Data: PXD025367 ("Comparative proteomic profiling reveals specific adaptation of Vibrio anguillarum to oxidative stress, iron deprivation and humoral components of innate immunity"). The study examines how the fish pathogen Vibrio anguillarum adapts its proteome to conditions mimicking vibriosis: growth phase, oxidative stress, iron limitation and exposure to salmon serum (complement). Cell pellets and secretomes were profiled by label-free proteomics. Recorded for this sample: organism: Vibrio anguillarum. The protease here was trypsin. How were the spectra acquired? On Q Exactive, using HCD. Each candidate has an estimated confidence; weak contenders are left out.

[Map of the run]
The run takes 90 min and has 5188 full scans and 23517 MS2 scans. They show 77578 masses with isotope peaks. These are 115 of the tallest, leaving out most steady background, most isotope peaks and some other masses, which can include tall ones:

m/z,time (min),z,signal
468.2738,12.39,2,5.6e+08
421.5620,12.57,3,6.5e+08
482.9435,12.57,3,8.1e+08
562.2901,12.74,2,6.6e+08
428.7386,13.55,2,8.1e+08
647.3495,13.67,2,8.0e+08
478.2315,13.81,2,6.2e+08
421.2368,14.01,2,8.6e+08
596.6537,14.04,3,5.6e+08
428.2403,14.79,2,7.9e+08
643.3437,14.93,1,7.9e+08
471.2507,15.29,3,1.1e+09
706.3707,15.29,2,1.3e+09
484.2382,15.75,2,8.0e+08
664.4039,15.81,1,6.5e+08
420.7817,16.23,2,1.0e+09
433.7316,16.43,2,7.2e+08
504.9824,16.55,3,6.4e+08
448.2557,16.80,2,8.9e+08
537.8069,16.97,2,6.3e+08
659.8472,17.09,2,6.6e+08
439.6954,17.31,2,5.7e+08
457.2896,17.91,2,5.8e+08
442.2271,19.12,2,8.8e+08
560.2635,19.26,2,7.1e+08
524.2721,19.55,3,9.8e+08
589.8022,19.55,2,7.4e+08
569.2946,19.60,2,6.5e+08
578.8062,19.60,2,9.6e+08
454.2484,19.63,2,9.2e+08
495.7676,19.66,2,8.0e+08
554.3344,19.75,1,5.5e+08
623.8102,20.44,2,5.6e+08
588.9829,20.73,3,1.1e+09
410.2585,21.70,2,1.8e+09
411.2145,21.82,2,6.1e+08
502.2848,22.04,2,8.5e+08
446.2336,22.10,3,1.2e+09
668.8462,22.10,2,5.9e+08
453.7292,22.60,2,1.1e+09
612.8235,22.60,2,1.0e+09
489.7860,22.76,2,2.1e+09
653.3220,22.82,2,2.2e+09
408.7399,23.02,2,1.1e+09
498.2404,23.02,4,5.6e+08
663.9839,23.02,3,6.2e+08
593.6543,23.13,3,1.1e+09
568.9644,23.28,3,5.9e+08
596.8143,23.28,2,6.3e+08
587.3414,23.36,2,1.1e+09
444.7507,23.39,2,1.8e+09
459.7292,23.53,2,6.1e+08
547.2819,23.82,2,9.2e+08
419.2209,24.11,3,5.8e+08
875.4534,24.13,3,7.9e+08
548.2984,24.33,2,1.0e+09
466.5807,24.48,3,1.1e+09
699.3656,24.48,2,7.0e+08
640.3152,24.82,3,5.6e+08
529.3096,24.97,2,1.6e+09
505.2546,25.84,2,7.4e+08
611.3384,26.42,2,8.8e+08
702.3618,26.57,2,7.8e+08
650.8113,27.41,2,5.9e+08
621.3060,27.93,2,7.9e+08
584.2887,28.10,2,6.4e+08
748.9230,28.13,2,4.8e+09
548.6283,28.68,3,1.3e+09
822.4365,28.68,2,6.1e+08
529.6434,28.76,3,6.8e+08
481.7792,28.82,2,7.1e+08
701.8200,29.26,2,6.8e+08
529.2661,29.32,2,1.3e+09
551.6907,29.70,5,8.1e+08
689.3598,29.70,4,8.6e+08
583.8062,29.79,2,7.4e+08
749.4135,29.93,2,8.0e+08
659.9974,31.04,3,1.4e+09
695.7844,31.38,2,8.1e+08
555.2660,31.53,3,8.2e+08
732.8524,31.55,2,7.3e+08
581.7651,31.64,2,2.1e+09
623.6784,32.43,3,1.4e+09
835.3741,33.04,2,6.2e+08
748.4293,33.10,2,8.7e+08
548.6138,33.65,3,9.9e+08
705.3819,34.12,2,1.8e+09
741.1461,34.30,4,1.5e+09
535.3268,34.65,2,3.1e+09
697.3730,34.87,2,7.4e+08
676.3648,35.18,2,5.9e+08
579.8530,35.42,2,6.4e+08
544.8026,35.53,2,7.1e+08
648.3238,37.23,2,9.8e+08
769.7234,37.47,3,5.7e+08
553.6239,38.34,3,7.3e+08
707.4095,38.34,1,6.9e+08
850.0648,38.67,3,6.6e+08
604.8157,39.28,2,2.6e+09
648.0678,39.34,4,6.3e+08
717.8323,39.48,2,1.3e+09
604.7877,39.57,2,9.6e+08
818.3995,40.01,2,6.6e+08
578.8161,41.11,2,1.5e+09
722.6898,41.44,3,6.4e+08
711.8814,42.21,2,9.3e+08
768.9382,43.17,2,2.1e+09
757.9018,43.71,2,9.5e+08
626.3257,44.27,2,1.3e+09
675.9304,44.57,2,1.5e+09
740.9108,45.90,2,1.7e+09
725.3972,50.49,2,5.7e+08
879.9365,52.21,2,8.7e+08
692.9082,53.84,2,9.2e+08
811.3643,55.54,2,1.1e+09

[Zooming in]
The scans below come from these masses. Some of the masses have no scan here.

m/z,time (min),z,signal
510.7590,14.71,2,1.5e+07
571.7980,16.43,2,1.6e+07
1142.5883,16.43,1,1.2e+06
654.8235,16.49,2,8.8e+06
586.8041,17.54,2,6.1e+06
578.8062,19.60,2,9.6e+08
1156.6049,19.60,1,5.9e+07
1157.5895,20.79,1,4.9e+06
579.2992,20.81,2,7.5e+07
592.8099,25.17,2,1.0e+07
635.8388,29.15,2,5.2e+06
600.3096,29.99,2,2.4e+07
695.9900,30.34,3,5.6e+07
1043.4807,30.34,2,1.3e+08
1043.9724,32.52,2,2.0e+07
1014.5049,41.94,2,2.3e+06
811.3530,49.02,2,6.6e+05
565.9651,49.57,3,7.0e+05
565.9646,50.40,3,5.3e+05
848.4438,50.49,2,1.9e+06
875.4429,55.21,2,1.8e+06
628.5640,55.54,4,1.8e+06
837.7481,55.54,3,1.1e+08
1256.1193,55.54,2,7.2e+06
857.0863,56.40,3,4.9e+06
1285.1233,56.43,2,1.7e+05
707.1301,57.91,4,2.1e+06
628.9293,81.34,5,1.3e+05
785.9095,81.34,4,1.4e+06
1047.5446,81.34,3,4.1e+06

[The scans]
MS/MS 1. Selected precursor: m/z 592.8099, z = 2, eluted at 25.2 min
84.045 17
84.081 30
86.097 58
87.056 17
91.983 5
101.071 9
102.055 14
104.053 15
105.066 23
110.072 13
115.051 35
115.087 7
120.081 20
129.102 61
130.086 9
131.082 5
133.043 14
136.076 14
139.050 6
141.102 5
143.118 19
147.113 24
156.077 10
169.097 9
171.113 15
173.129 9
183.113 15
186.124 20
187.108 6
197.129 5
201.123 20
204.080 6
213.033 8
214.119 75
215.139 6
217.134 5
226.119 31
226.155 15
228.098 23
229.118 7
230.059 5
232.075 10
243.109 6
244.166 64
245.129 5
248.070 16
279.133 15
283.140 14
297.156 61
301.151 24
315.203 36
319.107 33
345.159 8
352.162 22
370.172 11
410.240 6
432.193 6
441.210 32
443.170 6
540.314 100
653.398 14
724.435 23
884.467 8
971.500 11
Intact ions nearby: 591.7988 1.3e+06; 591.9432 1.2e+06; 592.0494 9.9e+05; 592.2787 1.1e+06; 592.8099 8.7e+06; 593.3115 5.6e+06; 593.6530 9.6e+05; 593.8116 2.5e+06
Fragment matches:
imm Q-NH3	84.05
imm K-NH3	84.08
imm L/I	86.10
a1	87.06
imm Q	101.07
b1	115.05
y1-H2O	129.10
y1-NH3	130.09
imm C(cam)	133.04
internal AP-CO	141.10
y1	147.11
internal AP	169.10
a2	186.12
internal VS	187.11
internal C(+57.02)A-CO	204.08
b2	214.12
internal PQ	226.12
y2-H2O	226.16
internal SC(+57.02)-H2O	230.06
internal C(+57.02)A	232.08
y2	244.17
internal SC(+57.02)	248.07
b3-H2O	283.14
internal PQA	297.16
b3	301.15
y3	315.20
internal SC(+57.02)A	319.11
internal C(+57.02)AL	345.16
internal ALPQ	410.24
internal SC(+57.02)AL	432.19
b4-H2O	443.17
y5	540.31
y6	653.40
y7	724.44
y8	884.47
y9	971.50
Putative peptide: (+43.01)-AVSC(+57.02)ALPQAPK 90%

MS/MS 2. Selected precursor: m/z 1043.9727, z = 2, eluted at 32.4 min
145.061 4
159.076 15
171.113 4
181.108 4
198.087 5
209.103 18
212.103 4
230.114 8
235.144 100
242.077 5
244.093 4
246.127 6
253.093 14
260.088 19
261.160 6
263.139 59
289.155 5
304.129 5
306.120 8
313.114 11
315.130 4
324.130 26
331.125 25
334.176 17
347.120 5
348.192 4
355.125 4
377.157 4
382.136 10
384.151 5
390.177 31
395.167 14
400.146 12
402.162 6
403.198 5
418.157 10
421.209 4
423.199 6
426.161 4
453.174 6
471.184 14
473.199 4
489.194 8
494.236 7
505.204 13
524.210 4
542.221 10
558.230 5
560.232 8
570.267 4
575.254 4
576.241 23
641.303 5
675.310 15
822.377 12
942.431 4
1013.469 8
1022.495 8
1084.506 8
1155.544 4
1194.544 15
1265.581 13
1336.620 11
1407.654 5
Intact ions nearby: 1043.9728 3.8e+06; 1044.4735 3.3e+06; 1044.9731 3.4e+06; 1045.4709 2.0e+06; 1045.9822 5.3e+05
Fragment matches:
internal SG	145.06
internal AS	159.08
internal VA	171.11
internal HA-CO	181.11
internal HA	209.10
internal SAA-H2O	212.10
internal SAA	230.11
a2	235.14
internal SGD-H2O	242.08
internal AGD	244.09
internal N(+0.98)H	253.09
internal SGD	260.09
internal LF	261.16
b2	263.14
internal AAGD	315.13
internal AN(+0.98)H	324.13
internal ASGD	331.13
b3	334.18
internal SGDS	347.12
internal SLF	348.19
y3	390.18
internal AN(+0.98)HA	395.17
b4-H2O	403.20
b4	421.21
internal VAN(+0.98)H	423.20
y4	505.20
y5	576.24
y6	675.31
y9	1022.50
y11	1194.54
y13	1336.62
y14	1407.65
Putative peptide: YVASGDSAAAGDSLFVAN(+0.98)HAY 99%

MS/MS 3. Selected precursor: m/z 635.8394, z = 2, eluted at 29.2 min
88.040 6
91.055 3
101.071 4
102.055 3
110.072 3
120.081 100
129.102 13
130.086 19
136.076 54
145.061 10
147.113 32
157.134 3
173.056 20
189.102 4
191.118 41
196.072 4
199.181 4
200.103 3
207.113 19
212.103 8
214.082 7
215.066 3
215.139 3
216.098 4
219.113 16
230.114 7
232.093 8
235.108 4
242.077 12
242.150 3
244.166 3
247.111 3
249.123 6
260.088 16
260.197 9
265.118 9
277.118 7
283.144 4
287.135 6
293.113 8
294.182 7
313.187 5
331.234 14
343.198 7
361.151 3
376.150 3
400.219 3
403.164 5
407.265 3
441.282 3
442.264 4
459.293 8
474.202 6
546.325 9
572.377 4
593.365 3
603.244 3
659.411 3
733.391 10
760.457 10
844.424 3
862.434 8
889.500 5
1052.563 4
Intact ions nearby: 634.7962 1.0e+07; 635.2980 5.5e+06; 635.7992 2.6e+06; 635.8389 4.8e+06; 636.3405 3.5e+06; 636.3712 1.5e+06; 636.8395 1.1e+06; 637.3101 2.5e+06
Fragment matches:
imm Q	101.07
imm E	102.06
imm F	120.08
y1-H2O	129.10
y1-NH3	130.09
imm Y	136.08
y1	147.11
a2	191.12
internal QA	200.10
internal TI	215.14
internal SQ	216.10
b2	219.11
y2	260.20
internal YE-CO	265.12
internal SQA	287.14
internal YE	293.11
internal QAI	313.19
y3	331.23
internal ISQA	400.22
y4-H2O	441.28
y4-NH3	442.26
y4	459.29
y5	546.33
y6	659.41
y7	760.46
y8	889.50
y9	1052.56
Putative peptide: AFYETISQAIK 99%

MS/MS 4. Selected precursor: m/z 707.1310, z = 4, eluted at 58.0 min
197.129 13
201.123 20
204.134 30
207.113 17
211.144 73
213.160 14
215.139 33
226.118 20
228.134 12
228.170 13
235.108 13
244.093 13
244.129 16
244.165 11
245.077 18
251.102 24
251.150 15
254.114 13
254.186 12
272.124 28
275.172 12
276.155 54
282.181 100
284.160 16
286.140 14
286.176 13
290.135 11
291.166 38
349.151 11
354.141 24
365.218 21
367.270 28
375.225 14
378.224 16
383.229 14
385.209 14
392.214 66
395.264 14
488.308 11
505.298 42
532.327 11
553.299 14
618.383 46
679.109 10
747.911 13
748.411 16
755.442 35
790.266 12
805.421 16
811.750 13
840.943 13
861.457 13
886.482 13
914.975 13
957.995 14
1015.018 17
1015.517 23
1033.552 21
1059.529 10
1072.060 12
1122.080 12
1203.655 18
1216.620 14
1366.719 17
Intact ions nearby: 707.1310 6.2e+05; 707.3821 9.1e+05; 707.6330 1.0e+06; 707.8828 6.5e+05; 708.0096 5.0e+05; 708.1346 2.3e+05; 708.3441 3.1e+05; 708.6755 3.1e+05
Fragment matches:
internal IT-H2O	197.13
y2	204.13
internal SF-CO	207.11
b2	211.14
internal IT	215.14
internal LN	228.13
internal SF	235.11
internal DK	244.13
internal HL	251.15
a3	254.19
internal TST-H2O	272.12
b3	282.18
internal AIT	286.18
internal TST	290.14
y3	291.17
internal NSF	349.15
a4	367.27
y7++	378.22
internal PAIT	383.23
y4	392.21
b4	395.26
y5	505.30
y6	618.38
y13++	747.91
y13++ M+1	748.41
y7	755.44
y14++	805.42
y15++	840.94
y8	886.48
y17++	958.00
y18++	1015.02
y18++ M+1	1015.52
y9	1033.55
y20++	1122.08
y11	1203.66
y12	1366.72
Putative peptide: LPAITSTLNSFADKYGIFMHLITSGK 99%

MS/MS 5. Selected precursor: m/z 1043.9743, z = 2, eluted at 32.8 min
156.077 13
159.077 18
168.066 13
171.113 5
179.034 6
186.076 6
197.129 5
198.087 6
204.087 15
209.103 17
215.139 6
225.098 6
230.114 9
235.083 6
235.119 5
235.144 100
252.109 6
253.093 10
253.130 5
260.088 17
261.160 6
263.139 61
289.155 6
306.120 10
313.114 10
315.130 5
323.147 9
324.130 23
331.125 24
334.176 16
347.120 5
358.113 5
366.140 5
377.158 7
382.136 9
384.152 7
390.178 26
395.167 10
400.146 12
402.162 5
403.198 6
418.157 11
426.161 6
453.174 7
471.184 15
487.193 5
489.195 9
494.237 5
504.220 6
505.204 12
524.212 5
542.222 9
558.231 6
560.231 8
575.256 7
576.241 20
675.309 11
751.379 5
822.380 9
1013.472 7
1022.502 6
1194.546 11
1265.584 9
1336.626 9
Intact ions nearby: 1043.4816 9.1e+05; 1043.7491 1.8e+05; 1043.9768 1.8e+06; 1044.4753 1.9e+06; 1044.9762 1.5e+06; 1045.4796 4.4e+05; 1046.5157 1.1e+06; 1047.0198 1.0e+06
The same precursor as scan 2 and at about the same time. Recurring here: that scan's b3, y3, y4, y5, y6, y9, y11 and y13.
Fragment matches:
internal AS	159.08
internal VA	171.11
internal HA	209.10
internal N(+0.98)H-CO	225.10
internal SAA	230.11
a2	235.14
internal N(+0.98)H	253.09
internal SGD	260.09
internal LF	261.16
b2	263.14
internal AAGD	315.13
internal AN(+0.98)H	324.13
internal ASGD	331.13
b3	334.18
internal SGDS	347.12
y3	390.18
internal AN(+0.98)HA	395.17
b4-H2O	403.20
y4-H2O	487.19
y4	505.20
y5	576.24
y6	675.31
y7	822.38
y9	1022.50
y11	1194.55
y13	1336.63
Putative peptide: YVASGDSAAAGDSLFVAN(+0.98)HAY 95%

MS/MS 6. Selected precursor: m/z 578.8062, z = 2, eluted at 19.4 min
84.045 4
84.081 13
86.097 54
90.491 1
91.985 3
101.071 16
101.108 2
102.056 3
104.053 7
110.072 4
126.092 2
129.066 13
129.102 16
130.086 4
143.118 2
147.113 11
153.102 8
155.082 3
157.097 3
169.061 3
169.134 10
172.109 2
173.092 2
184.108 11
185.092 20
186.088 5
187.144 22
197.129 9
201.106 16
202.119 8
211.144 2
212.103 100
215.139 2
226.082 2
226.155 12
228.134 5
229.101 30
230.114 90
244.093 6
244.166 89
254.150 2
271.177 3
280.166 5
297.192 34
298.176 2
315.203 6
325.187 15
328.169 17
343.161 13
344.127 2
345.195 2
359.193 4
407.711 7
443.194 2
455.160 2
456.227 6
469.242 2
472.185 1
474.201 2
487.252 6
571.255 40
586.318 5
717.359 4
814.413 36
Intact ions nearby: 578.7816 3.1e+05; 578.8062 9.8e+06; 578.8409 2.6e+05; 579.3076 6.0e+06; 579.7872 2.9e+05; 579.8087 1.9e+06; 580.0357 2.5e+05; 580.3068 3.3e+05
Fragment matches:
imm Q-NH3	84.05
imm K-NH3	84.08
imm L/I	86.10
a2	101.07
imm K	101.11
imm M	104.05
b2	129.07
y1-H2O	129.10
y1-NH3	130.09
y1	147.11
internal AT-H2O	155.08
internal AT	173.09
internal TL-CO	187.14
internal TL-H2O	197.13
internal PM-CO	201.11
a3	202.12
internal LP	211.14
b3-H2O	212.10
internal TL	215.14
y2-H2O	226.16
internal VQ	228.13
internal PM	229.10
b3	230.11
internal QD	244.09
y2	244.17
b4-H2O	325.19
internal PMV	328.17
internal VQD	343.16
y3	359.19
y7++	407.71
internal PMVQ	456.23
y4-H2O	469.24
internal MVQD	474.20
y4	487.25
internal PMVQD	571.26
y5	586.32
y6	717.36
y7	814.41
Putative peptide: GATLPMVQDPK 99%

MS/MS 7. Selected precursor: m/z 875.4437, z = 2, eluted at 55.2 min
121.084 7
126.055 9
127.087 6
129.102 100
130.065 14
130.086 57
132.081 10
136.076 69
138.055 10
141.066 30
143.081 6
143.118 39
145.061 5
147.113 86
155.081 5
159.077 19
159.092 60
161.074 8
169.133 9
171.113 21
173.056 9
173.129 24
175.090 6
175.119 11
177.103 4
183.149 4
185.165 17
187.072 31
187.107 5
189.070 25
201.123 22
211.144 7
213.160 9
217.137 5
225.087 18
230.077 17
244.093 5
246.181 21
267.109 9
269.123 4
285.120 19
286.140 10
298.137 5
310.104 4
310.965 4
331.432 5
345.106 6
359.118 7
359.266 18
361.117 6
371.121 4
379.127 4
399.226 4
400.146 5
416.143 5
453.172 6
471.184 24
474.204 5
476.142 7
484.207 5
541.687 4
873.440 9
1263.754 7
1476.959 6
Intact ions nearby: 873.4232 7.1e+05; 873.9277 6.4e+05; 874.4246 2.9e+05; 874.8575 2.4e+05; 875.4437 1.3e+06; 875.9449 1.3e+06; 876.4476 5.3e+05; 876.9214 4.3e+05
Fragment matches:
y1-H2O	129.10
y1-NH3	130.09
y1	147.11
a2	159.08
b2	187.07
internal GDG	230.08
b3	244.09
y2	246.18
internal GLD	286.14
internal DGDG	345.11
b4	359.12
y3	359.27
internal GDGM	361.12
internal LGLD	399.23
b5	416.14
Putative peptide: ADGDGMLGLDEFAVLVK 40%; or ADGDGMIGIDEFAVLVK 40%
These differ only by I and L, which have the same mass.

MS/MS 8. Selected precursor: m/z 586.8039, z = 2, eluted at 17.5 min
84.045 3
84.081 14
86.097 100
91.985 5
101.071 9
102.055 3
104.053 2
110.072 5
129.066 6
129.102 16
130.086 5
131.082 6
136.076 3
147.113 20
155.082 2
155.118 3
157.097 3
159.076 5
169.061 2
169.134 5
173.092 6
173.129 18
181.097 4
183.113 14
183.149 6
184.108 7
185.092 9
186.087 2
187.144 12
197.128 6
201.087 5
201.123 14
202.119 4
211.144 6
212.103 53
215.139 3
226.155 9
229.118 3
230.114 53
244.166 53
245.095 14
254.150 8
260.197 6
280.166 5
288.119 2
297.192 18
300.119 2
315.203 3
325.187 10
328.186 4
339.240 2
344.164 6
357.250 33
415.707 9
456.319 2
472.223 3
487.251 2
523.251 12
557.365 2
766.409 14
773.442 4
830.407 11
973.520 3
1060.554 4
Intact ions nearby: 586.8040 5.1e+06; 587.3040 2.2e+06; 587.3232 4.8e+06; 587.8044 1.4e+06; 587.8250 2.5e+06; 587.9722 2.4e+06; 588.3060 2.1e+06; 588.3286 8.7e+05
Relative to scan 6, the neutral mass is about 16.00 Da heavier. The peaks in common include scan 6's b2, b3, y1, y2 and y4. Shifted by that mass, divided by the ion's charge: scan 6's y7 to 830.41, y7++ to 415.71.
Fragment matches:
imm Q-NH3	84.05
imm K-NH3	84.08
imm L/I	86.10
a2	101.07
imm M	104.05
b2	129.07
y1-H2O	129.10
y1-NH3	130.09
y1	147.11
internal AT-H2O	155.08
internal AT	173.09
internal LP-CO	183.15
internal TL-CO	187.14
internal TL-H2O	197.13
a3	202.12
internal LP	211.14
b3-H2O	212.10
internal TL	215.14
y2-H2O	226.16
b3	230.11
y2	244.17
internal PM(+15.99)	245.10
b4-H2O	325.19
internal PM(+15.99)V	344.16
y7++	415.71
internal PM(+15.99)VQ	472.22
y4	487.25
y7-CH4SO	766.41
y7	830.41
Putative peptide: GATLPM(+15.99)VQDPK 99%
Another precursor seems to contribute: ISAETDTVPLK (2+), giving b2 201.12, y2 260.20, y3 357.25, y4 456.32, y5 557.37, y7 773.44, y9 973.52, y10 1060.55

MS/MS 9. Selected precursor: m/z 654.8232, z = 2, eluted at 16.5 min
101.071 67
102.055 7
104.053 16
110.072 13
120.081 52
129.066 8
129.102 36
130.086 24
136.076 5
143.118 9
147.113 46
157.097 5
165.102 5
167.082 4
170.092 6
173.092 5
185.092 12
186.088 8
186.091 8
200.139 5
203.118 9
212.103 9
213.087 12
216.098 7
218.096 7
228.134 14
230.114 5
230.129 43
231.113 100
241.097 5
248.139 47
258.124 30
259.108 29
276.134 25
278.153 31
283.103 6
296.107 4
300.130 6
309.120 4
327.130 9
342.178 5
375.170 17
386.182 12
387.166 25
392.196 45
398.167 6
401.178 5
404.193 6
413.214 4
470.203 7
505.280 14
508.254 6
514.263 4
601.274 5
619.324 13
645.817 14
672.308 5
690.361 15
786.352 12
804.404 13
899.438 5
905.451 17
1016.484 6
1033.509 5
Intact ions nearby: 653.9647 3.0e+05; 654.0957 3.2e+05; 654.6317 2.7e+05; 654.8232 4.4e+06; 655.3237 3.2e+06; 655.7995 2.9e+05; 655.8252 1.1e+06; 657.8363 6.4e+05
Fragment matches:
a1	101.07
imm M	104.05
imm F	120.08
y1-H2O	129.10
y1-NH3	130.09
y1	147.11
internal NA	186.09
internal NI-CO	200.14
internal QT-H2O	212.10
internal TN	216.10
internal NI	228.13
internal QT	230.11
a2	248.14
b2-H2O	258.12
b2-NH3	259.11
b2	276.13
y2	278.15
internal NAN	300.13
internal NIN	342.18
y3-NH3	375.17
b3-H2O	386.18
b3-NH3	387.17
y3	392.20
internal TNAN	401.18
b3	404.19
internal NANI	413.21
y4	505.28
y9-H2O++	508.25
b5-H2O	601.27
y5	619.32
p-H2O++	645.82
b6-H2O	672.31
y6	690.36
b7-H2O	786.35
y7	804.40
b8-H2O	899.44
y8	905.45
y9-NH3	1016.48
y9	1033.51
Putative peptide: QFQTNANINMK 99%

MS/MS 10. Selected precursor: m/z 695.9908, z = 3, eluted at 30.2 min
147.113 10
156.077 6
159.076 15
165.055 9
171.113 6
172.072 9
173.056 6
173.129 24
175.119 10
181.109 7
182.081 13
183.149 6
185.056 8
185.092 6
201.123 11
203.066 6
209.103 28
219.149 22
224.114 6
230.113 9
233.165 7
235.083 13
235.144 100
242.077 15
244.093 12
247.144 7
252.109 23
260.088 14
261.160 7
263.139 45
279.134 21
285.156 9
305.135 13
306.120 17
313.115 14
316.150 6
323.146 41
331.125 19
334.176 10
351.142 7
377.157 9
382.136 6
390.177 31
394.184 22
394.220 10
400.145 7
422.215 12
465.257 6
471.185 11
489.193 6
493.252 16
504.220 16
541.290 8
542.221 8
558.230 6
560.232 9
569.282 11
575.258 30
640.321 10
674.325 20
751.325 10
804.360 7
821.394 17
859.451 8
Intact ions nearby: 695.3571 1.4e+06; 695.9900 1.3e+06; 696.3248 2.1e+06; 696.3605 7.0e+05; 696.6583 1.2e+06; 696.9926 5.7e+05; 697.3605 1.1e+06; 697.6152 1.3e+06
Relative to scan 2, the neutral mass is about 0.98 Da lighter. Recurring here: scan 2's b2, b3 and y3. Moved by the same mass: that scan's y4 to 504.22, y5 to 575.26, y6 to 674.33.
Fragment matches:
y1	182.08
internal SAA	230.11
a2	235.14
internal SGD-H2O	242.08
internal AGD	244.09
internal SGD	260.09
b2	263.14
internal VAN	285.16
internal DSL	316.15
internal ANH	323.15
internal ASGD	331.13
b3	334.18
y3	390.18
internal ANHA	394.18
internal VANH	422.22
y4	504.22
y5-NH3	558.23
y5	575.26
y6	674.33
b8	751.33
b9-H2O	804.36
y7	821.39
Putative peptide: YVASGDSAAAGDSLFVANHAY 90%

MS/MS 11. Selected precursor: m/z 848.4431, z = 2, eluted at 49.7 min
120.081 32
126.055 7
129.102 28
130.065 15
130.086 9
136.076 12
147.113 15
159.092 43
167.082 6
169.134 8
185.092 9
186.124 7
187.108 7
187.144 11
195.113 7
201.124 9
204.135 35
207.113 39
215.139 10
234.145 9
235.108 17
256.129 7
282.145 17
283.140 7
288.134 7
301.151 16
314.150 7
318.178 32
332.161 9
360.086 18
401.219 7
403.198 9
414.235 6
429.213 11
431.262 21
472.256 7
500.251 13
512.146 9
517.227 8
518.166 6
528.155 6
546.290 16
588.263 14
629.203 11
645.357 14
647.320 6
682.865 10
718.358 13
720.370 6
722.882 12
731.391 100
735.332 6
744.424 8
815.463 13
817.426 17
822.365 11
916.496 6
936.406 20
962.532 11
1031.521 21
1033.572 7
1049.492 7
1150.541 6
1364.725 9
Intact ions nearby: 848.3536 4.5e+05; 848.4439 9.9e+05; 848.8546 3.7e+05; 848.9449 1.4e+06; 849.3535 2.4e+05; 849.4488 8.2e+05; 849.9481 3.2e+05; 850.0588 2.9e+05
Fragment matches:
imm F	120.08
y1-H2O	129.10
y1-NH3	130.09
y1	147.11
internal PS-H2O	167.08
internal PS	185.09
y2-H2O	186.12
y2-NH3	187.11
internal PP	195.11
y2	204.14
a2	207.11
b2	235.11
internal PPS	282.15
y3-NH3	301.15
b3-H2O	314.15
y3	318.18
b3	332.16
a4	401.22
internal PSFA	403.20
y4-NH3	414.24
b4	429.21
y4	431.26
internal PPSFA	500.25
y5	546.29
y6	645.36
internal PPSFAF	647.32
y13++	682.87
y14-NH3++	722.88
y14++	731.39
y7	744.42
y8	815.46
y9	962.53
y10	1033.57
y13	1364.73
Putative peptide: SFPPSFAFAVVDINGK 99%

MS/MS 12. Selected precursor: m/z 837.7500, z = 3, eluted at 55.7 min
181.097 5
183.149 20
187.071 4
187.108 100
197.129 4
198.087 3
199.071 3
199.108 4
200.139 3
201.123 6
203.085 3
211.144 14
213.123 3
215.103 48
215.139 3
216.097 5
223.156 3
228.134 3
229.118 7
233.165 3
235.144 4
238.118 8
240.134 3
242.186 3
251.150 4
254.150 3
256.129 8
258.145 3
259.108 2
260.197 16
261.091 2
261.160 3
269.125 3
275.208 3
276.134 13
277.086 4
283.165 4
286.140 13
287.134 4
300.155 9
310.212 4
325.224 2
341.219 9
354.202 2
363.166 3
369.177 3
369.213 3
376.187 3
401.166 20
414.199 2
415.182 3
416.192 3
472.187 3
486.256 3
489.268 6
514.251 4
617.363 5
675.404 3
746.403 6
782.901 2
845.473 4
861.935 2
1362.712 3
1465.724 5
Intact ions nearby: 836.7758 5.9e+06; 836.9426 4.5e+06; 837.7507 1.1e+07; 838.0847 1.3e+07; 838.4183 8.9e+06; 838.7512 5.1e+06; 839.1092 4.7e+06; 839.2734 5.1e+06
Fragment matches:
internal AD	187.07
a2	187.11
internal TL-H2O	197.13
internal QS-H2O	198.09
internal DL-CO	201.12
internal VC	203.09
b2	215.10
internal TL	215.14
internal QS	216.10
internal DL	229.12
internal LF-CO	233.17
y2-H2O	242.19
a3	258.15
y2	260.20
internal LF	261.16
internal QSA-H2O	269.13
internal FQ	276.13
b3	286.14
internal QSA	287.13
internal ADL	300.16
internal FQS	363.17
internal DLF	376.19
b4	401.17
a5	486.26
y4	489.27
b5	514.25
y5	617.36
y6	746.40
y14++	782.90
y7	845.47
y16++	861.94
y12	1362.71
y13	1465.72
Putative peptide: DVADLFQSAVCSSETLVEKNDLK 99%

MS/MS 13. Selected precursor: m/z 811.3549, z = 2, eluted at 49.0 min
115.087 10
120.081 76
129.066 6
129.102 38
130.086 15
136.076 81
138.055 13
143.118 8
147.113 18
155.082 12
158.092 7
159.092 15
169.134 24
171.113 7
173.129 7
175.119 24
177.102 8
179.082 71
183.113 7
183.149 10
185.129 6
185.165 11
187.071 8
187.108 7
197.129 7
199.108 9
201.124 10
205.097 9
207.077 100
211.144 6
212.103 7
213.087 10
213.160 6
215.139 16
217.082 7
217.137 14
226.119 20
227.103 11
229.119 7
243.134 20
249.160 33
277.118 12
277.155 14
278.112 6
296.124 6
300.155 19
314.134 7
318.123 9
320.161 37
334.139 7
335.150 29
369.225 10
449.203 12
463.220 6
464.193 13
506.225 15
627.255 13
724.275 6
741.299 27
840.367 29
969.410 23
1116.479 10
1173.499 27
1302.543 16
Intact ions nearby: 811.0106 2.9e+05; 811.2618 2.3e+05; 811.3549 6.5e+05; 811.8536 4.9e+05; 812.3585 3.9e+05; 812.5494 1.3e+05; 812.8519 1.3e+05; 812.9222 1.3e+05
Fragment matches:
imm F	120.08
imm Y	136.08
y1-NH3	158.09
y1	175.12
y2-NH3	318.12
internal EGF	334.14
y2	335.15
y3	464.19
internal EVNY	506.23
y4	627.26
y5-NH3	724.28
y5	741.30
y6	840.37
y7	969.41
y8	1116.48
y9	1173.50
y10	1302.54
Putative peptide: YREGFEVNYEC(+57.02)R 99%

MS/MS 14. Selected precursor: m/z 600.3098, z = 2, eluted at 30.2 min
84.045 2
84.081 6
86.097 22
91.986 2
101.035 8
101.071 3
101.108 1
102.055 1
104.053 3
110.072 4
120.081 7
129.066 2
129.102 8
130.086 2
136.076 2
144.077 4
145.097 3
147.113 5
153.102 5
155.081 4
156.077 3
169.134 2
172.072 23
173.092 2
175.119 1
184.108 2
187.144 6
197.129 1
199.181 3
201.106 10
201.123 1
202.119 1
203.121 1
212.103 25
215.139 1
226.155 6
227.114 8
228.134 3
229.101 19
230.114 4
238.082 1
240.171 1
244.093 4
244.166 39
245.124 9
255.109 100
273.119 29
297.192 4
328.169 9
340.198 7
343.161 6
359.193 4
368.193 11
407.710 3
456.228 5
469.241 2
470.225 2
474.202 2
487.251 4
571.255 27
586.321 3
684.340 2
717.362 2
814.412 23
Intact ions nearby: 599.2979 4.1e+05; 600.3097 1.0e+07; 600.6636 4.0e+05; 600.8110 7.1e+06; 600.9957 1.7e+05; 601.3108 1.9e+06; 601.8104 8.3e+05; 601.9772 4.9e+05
Compared with scan 6, the neutral mass is about 43.01 Da heavier. Recurring here: scan 6's y1, y2, y3, y4, y5, y6, y7 and y7++. Shifted by that mass: scan 6's b2 to 172.07, b3 to 273.12.
Fragment matches:
imm Q-NH3	84.05
imm K-NH3	84.08
imm L/I	86.10
b1	101.04
imm Q	101.07
imm K	101.11
imm M	104.05
y1-H2O	129.10
y1-NH3	130.09
a2	144.08
internal AT-CO	145.10
y1	147.11
internal AT-H2O	155.08
b2	172.07
internal AT	173.09
internal TL-CO	187.14
internal TL-H2O	197.13
internal PM-CO	201.11
internal TL	215.14
y2-H2O	226.16
internal VQ	228.13
internal PM	229.10
internal QD	244.09
y2	244.17
a3	245.12
b3-H2O	255.11
b3	273.12
internal PMV	328.17
internal VQD	343.16
y3	359.19
b4-H2O	368.19
y7++	407.71
internal PMVQ	456.23
y4-H2O	469.24
y4-NH3	470.23
internal MVQD	474.20
y4	487.25
internal PMVQD	571.26
y5	586.32
y6	717.36
y7	814.41
Putative peptide: (+43.01)-GATLPMVQDPK 85%

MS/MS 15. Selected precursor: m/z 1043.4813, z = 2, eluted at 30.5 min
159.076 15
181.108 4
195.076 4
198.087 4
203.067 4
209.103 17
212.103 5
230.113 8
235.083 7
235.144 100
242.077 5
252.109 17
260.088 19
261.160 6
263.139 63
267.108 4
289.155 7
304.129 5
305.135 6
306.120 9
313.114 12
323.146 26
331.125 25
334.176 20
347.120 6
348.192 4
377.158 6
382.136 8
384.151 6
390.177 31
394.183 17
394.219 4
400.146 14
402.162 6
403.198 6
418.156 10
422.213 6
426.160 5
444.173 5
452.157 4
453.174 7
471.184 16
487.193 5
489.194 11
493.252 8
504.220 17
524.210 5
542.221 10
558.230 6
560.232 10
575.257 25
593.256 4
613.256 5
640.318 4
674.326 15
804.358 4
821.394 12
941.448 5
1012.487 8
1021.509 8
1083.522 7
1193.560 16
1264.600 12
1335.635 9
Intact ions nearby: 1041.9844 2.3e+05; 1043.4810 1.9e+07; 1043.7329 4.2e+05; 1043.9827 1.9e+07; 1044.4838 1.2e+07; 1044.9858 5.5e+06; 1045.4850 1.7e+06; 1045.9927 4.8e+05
Same neutral mass as scan 10, at another charge and at about the same time. Recurring here: that scan's b2, b3, y3, y4, y5, y6 and y7.
Fragment matches:
internal AS	159.08
internal HA-CO	181.11
internal DS	203.07
internal HA	209.10
internal SAA-H2O	212.10
internal SAA	230.11
a2	235.14
internal SGD-H2O	242.08
internal NH	252.11
internal SGD	260.09
internal LF	261.16
b2	263.14
internal ANH	323.15
internal ASGD	331.13
b3	334.18
internal SGDS	347.12
internal SLF	348.19
y3	390.18
internal ANHA	394.18
b4-H2O	403.20
internal VANH	422.21
y4-NH3	487.19
y4	504.22
y5-NH3	558.23
y5	575.26
b6	593.26
y6	674.33
b9-H2O	804.36
y7	821.39
y9	1021.51
y11	1193.56
y12	1264.60
y13	1335.64
Putative peptide: YVASGDSAAAGDSLFVANHAY 99%

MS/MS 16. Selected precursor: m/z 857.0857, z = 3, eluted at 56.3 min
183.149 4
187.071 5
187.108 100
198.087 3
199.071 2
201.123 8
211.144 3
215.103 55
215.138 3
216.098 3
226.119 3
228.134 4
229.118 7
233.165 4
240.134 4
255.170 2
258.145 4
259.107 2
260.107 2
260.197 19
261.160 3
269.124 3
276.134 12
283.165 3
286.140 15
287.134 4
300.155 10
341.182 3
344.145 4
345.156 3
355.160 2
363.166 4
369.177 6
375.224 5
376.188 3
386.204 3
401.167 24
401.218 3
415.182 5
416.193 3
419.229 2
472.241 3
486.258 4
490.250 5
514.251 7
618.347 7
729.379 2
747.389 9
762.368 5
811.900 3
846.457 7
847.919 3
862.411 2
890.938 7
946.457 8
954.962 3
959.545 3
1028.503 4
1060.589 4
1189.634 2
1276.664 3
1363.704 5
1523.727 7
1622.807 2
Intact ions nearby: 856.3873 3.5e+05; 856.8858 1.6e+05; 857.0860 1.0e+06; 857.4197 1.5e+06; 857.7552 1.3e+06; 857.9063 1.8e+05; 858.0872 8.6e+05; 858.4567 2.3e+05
Compared with scan 12, the neutral mass is about 58.01 Da heavier. Recurring here: scan 12's b2, b3, b4, b5 and y2. Moved by the same mass, divided by the ion's charge: scan 12's y13 to 1523.73, y14++ to 811.90, y16++ to 890.94.
Fragment matches:
internal AD	187.07
a2	187.11
internal QS-H2O	198.09
internal DL-CO	201.12
b2	215.10
internal TL	215.14
internal QS	216.10
internal DL	229.12
internal LF-CO	233.17
a3	258.15
internal VC(+57.02)	260.11
y2	260.20
internal LF	261.16
internal QSA-H2O	269.12
internal FQ	276.13
b3	286.14
internal QSA	287.13
internal ADL	300.16
internal N(+0.98)DL	344.15
internal FQS-H2O	345.16
internal FQS	363.17
y3	375.22
internal DLF	376.19
internal QSAV	386.20
b4	401.17
y4-H2O	472.24
a5	486.26
y4	490.25
b5	514.25
y5	618.35
y6-H2O	729.38
y6	747.39
y13++	762.37
y14++	811.90
y7	846.46
y16++	890.94
y17-NH3++	946.46
y17++	954.96
y8	959.55
y18++	1028.50
y9	1060.59
y10	1189.63
y11	1276.66
y12	1363.70
y13	1523.73
y14	1622.81
Putative peptide: DVADLFQSAVC(+57.02)SSETLVEKN(+0.98)DLK 99%

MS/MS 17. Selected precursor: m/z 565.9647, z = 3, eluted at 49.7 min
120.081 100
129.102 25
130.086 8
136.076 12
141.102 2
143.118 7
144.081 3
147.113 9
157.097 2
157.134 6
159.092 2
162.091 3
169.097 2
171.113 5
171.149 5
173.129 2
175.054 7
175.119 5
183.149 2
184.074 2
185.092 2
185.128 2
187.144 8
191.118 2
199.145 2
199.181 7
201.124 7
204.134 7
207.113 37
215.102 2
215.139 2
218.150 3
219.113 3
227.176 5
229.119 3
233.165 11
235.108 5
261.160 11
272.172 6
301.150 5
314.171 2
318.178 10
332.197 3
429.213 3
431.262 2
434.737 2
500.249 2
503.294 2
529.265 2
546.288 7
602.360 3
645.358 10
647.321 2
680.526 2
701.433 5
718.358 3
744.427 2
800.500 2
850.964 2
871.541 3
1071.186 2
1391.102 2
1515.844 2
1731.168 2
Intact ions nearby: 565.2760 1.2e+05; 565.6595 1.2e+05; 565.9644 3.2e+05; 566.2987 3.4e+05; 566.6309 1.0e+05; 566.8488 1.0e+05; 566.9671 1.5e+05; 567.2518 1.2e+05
Same neutral mass as scan 11, in a different charge state and at about the same time. Shared peaks include scan 11's b4, y1, y2, y3, y4, y5, y6 and y7.
Fragment matches:
imm F	120.08
y1-H2O	129.10
y1-NH3	130.09
internal AV-CO	143.12
y1	147.11
internal PS-CO	157.10
internal AV	171.11
internal VV-CO	171.15
internal PS	185.09
internal FA-CO	191.12
internal VV	199.15
internal DI-CO	201.12
y2	204.13
a2	207.11
internal VD	215.10
internal FA	219.11
internal DI	229.12
b2	235.11
y3-NH3	301.15
internal VVD	314.17
y3	318.18
b4	429.21
y4	431.26
internal PPSFA	500.25
y5-NH3	529.27
y5	546.29
y6	645.36
internal PPSFAF	647.32
y7	744.43
Putative peptide: SFPPSFAFAVVDINGK 99%

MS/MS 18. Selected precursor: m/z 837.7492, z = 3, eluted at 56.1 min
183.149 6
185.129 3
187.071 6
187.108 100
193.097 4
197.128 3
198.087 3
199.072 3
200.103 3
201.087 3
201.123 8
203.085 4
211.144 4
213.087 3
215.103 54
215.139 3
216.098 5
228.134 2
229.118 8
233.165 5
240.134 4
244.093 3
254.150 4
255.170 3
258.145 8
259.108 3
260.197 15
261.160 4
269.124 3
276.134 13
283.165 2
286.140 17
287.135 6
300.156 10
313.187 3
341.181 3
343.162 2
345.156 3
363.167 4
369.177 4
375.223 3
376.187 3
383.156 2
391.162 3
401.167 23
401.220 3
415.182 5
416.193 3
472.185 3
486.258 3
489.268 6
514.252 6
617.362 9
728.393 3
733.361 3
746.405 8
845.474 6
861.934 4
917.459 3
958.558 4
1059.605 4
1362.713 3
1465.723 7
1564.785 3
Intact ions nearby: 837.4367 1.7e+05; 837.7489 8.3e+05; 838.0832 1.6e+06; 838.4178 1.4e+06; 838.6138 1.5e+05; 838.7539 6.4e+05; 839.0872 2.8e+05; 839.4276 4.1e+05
The same precursor as scan 12 and at about the same time. Shared peaks include that scan's y2, y4, y5, y6, y7, y12, y13 and y16++.
Fragment matches:
internal AD	187.07
a2	187.11
internal TL-H2O	197.13
internal QS-H2O	198.09
internal DL-CO	201.12
internal VC	203.09
b2	215.10
internal TL	215.14
internal QS	216.10
internal DL	229.12
internal LF-CO	233.17
a3	258.15
y2	260.20
internal LF	261.16
internal QSA-H2O	269.12
internal FQ	276.13
b3	286.14
internal QSA	287.14
internal ADL	300.16
internal NDL	343.16
internal FQS-H2O	345.16
internal FQS	363.17
y3	375.22
internal DLF	376.19
b4-H2O	383.16
b4	401.17
a5	486.26
y4	489.27
b5	514.25
y5	617.36
y6-H2O	728.39
y13++	733.36
y6	746.41
y7	845.47
y16++	861.93
y8	958.56
y9	1059.61
y12	1362.71
y13	1465.72
y14	1564.79
Putative peptide: DVADLFQSAVCSSETLVEKNDLK 99%

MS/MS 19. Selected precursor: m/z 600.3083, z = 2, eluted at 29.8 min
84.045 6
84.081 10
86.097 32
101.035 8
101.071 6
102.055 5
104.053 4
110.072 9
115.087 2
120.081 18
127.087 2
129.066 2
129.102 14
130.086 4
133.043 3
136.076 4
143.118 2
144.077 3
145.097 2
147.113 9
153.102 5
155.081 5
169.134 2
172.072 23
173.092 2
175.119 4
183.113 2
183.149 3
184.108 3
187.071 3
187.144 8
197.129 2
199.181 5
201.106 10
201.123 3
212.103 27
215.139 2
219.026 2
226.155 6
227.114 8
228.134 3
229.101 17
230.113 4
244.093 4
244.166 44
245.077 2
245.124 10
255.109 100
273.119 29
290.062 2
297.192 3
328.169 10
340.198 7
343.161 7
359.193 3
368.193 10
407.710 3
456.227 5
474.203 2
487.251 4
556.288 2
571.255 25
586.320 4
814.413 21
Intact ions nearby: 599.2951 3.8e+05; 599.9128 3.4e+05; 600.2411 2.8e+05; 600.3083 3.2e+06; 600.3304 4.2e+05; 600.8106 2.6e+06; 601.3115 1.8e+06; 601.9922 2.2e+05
Same precursor as scan 14 and at about the same time. Recurring here: that scan's b3, y1, y2, y3, y4, y5, y7 and y7++.
Fragment matches:
imm Q-NH3	84.05
imm K-NH3	84.08
imm L/I	86.10
b1	101.04
imm Q	101.07
imm M	104.05
y1-H2O	129.10
y1-NH3	130.09
a2	144.08
internal AT-CO	145.10
y1	147.11
internal AT-H2O	155.08
b2	172.07
internal AT	173.09
internal TL-CO	187.14
internal TL-H2O	197.13
internal PM-CO	201.11
internal TL	215.14
y2-H2O	226.16
internal VQ	228.13
internal PM	229.10
internal QD	244.09
y2	244.17
a3	245.12
b3-H2O	255.11
b3	273.12
internal PMV	328.17
internal VQD	343.16
y3	359.19
b4-H2O	368.19
y7++	407.71
internal PMVQ	456.23
internal MVQD	474.20
y4	487.25
internal PMVQD	571.26
y5	586.32
y7	814.41
Putative peptide: (+43.01)-GATLPMVQDPK 85%

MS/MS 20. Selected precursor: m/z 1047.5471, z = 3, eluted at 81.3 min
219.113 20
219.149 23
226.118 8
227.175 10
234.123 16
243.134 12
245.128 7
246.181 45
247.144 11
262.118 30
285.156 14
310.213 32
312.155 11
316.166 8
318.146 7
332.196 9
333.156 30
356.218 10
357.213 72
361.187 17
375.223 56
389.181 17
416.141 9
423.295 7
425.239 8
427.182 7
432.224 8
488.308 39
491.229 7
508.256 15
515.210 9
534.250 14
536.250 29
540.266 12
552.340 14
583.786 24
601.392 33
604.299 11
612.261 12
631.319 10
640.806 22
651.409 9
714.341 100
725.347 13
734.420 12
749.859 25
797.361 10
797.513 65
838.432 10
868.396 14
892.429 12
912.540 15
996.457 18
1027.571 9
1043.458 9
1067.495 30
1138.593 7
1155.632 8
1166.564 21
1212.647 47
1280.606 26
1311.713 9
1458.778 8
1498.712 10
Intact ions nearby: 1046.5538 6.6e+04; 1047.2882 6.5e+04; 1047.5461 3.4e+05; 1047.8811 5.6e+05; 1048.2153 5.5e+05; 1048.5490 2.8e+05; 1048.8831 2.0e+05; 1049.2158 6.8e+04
Fragment matches:
internal AF	219.11
internal FV-CO	219.15
internal GPA	226.12
internal LI	227.18
internal NF-CO	234.12
internal IE	243.13
y2	246.18
internal FV	247.14
internal NF	262.12
internal AVN	285.16
internal PVL	310.21
internal DPV	312.16
internal PAF	316.17
b3	318.15
internal FAL	332.20
internal NFA	333.16
internal LIE	356.22
y3-H2O	357.21
a4	361.19
y3	375.22
b4	389.18
internal GQDD	416.14
internal PVLI	423.30
internal DPVL	425.24
internal DDPV	427.18
internal AVNF	432.22
y4	488.31
a5	508.26
b5	536.25
internal PVLIE	552.34
y5	601.39
internal PVLIEV	651.41
b8	797.36
y7	797.51
b9	868.40
y8	912.54
b11	996.46
y9	1027.57
b12	1067.50
y10-NH3	1138.59
y10	1155.63
b13	1166.56
y11	1212.65
b14	1280.61
y12	1311.71
y13	1458.78
b16	1498.71
Putative peptide: YGPAFGGFAGAAVNFALAFVGQDDPVLIEVK 99%

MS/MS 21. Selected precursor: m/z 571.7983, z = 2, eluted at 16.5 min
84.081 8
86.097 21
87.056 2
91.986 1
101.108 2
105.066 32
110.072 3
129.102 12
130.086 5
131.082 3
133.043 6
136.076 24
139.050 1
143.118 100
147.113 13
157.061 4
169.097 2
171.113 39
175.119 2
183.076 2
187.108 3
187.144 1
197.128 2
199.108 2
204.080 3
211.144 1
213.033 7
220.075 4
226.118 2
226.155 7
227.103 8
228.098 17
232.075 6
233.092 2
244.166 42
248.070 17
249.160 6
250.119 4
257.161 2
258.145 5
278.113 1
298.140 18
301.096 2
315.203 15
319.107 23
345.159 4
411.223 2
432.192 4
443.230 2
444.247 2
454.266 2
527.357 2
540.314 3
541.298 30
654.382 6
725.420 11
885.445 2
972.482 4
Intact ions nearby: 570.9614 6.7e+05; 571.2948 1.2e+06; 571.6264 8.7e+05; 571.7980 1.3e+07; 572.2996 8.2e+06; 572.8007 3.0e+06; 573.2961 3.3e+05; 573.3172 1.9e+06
Against scan 1, the neutral mass is about 42.02 Da lighter. Shared peaks include that scan's y1, y2 and y3.
Fragment matches:
imm K-NH3	84.08
imm L/I	86.10
imm K	101.11
y1-H2O	129.10
y1-NH3	130.09
imm C(cam)	133.04
a2	143.12
y1	147.11
internal AP	169.10
b2	171.11
internal VS	187.11
internal PQ(+0.98)-CO	199.11
internal C(+57.02)A-CO	204.08
internal LP	211.14
internal SC(+57.02)-CO	220.08
y2-H2O	226.16
internal PQ(+0.98)	227.10
internal C(+57.02)A	232.08
y2	244.17
internal SC(+57.02)	248.07
b3	258.15
internal PQ(+0.98)A	298.14
internal SC(+57.02)A-H2O	301.10
y3	315.20
internal SC(+57.02)A	319.11
internal C(+57.02)AL	345.16
internal ALPQ(+0.98)	411.22
internal SC(+57.02)AL	432.19
y8++	443.23
y4	444.25
y5	541.30
y6	654.38
y7	725.42
y8	885.45
y9	972.48
Putative peptide: AVSC(+57.02)ALPQ(+0.98)APK 99%

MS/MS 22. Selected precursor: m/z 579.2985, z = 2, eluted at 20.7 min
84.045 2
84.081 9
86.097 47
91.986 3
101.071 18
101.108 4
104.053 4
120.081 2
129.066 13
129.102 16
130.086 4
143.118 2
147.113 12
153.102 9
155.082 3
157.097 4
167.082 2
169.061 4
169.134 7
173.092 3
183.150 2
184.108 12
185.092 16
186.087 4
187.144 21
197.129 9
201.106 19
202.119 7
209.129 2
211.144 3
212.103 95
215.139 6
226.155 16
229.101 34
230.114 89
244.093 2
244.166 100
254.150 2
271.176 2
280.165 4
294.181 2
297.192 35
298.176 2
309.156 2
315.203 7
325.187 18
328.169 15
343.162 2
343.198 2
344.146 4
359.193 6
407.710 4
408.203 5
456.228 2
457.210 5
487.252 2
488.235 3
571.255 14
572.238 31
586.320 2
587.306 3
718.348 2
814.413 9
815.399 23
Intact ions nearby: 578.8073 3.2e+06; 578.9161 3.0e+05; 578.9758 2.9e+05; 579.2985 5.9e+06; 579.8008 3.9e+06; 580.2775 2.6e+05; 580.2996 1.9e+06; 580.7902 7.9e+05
Compared with scan 6, this peptide measures about 0.98 Da heavier. Shared peaks include scan 6's b2, b3, y1, y2 and y3. Shifted by that mass, divided by the ion's charge: that scan's y4 to 488.24, y5 to 587.31, y6 to 718.35, y7 to 815.40, y7++ to 408.20.
Fragment matches:
imm K-NH3	84.08
imm L/I	86.10
a2	101.07
imm K	101.11
imm M	104.05
b2	129.07
y1-H2O	129.10
y1-NH3	130.09
y1	147.11
internal AT-H2O	155.08
internal AT	173.09
internal LP-CO	183.15
internal TL-CO	187.14
internal TL-H2O	197.13
internal PM-CO	201.11
a3	202.12
internal LP	211.14
b3-H2O	212.10
internal TL	215.14
y2-H2O	226.16
internal PM	229.10
b3	230.11
y2	244.17
a4	315.20
b4-H2O	325.19
internal PMV	328.17
b4	343.20
internal VQ(+0.98)D	344.15
y3	359.19
y7++	408.20
y8-NH3++	456.23
internal PMVQ(+0.98)	457.21
y4	488.24
internal PMVQ(+0.98)D	572.24
y5	587.31
y6	718.35
y7	815.40
Putative peptide: GATLPMVQ(+0.98)DPK 90%

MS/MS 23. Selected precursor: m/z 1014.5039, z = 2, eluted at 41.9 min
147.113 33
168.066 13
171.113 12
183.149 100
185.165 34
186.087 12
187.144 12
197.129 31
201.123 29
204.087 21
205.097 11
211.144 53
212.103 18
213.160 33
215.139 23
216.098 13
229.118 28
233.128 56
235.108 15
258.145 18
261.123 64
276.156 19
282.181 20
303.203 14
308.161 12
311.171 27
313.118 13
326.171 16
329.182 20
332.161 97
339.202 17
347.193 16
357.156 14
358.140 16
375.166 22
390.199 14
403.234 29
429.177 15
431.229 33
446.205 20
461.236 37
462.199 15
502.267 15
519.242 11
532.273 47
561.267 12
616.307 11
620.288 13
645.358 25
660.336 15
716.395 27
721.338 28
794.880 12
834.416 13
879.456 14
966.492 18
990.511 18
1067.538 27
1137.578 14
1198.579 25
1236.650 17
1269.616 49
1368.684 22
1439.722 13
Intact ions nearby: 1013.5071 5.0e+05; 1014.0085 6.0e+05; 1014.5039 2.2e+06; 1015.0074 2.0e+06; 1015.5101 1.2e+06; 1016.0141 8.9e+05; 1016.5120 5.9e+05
Fragment matches:
y1	147.11
a2	187.14
b2-H2O	197.13
b2	215.14
y2-H2O	258.15
y2	276.16
b3-H2O	311.17
b3	329.18
internal PYA	332.16
y3	347.19
internal NPY	375.17
internal PYAV	431.23
internal NPYA	446.21
y4	461.24
internal PYAVA	502.27
y5	532.27
y6	645.36
b6	660.34
y7	716.40
y8	879.46
y9	966.49
y10	1067.54
y11	1198.58
y12	1269.62
y13	1368.68
y14	1439.72
Putative peptide: LTNPYAVAMTSYALANAEK 90%

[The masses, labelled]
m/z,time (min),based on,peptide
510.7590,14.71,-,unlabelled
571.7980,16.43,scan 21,AVSC(+57.02)ALPQ(+0.98)APK
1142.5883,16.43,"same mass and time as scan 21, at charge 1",AVSC(+57.02)ALPQ(+0.98)APK
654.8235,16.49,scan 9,QFQTNANINMK
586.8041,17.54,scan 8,GATLPM(+15.99)VQDPK
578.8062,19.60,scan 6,GATLPMVQDPK
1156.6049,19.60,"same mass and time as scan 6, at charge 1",GATLPMVQDPK
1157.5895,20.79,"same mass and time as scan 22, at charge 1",GATLPMVQ(+0.98)DPK
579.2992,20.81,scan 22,GATLPMVQ(+0.98)DPK
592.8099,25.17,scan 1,(+43.01)-AVSC(+57.02)ALPQAPK
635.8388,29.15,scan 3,AFYETISQAIK
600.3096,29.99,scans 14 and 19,(+43.01)-GATLPMVQDPK
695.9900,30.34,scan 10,YVASGDSAAAGDSLFVANHAY
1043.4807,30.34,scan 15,YVASGDSAAAGDSLFVANHAY
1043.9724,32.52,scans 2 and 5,YVASGDSAAAGDSLFVAN(+0.98)HAY
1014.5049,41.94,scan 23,LTNPYAVAMTSYALANAEK
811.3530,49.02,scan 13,YREGFEVNYEC(+57.02)R
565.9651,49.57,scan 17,SFPPSFAFAVVDINGK
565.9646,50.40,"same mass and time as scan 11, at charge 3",SFPPSFAFAVVDINGK
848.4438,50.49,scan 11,SFPPSFAFAVVDINGK
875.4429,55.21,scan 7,ADGDGMLGLDEFAVLVK (I or L uncertain)
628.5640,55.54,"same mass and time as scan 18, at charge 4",DVADLFQSAVCSSETLVEKNDLK
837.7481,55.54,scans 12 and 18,DVADLFQSAVCSSETLVEKNDLK
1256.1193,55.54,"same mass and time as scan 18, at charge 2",DVADLFQSAVCSSETLVEKNDLK
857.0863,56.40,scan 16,DVADLFQSAVC(+57.02)SSETLVEKN(+0.98)DLK
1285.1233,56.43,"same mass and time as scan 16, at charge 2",DVADLFQSAVC(+57.02)SSETLVEKN(+0.98)DLK
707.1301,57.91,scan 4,LPAITSTLNSFADKYGIFMHLITSGK
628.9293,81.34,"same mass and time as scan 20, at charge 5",YGPAFGGFAGAAVNFALAFVGQDDPVLIEVK
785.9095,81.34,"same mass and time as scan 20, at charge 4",YGPAFGGFAGAAVNFALAFVGQDDPVLIEVK
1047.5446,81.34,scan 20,YGPAFGGFAGAAVNFALAFVGQDDPVLIEVK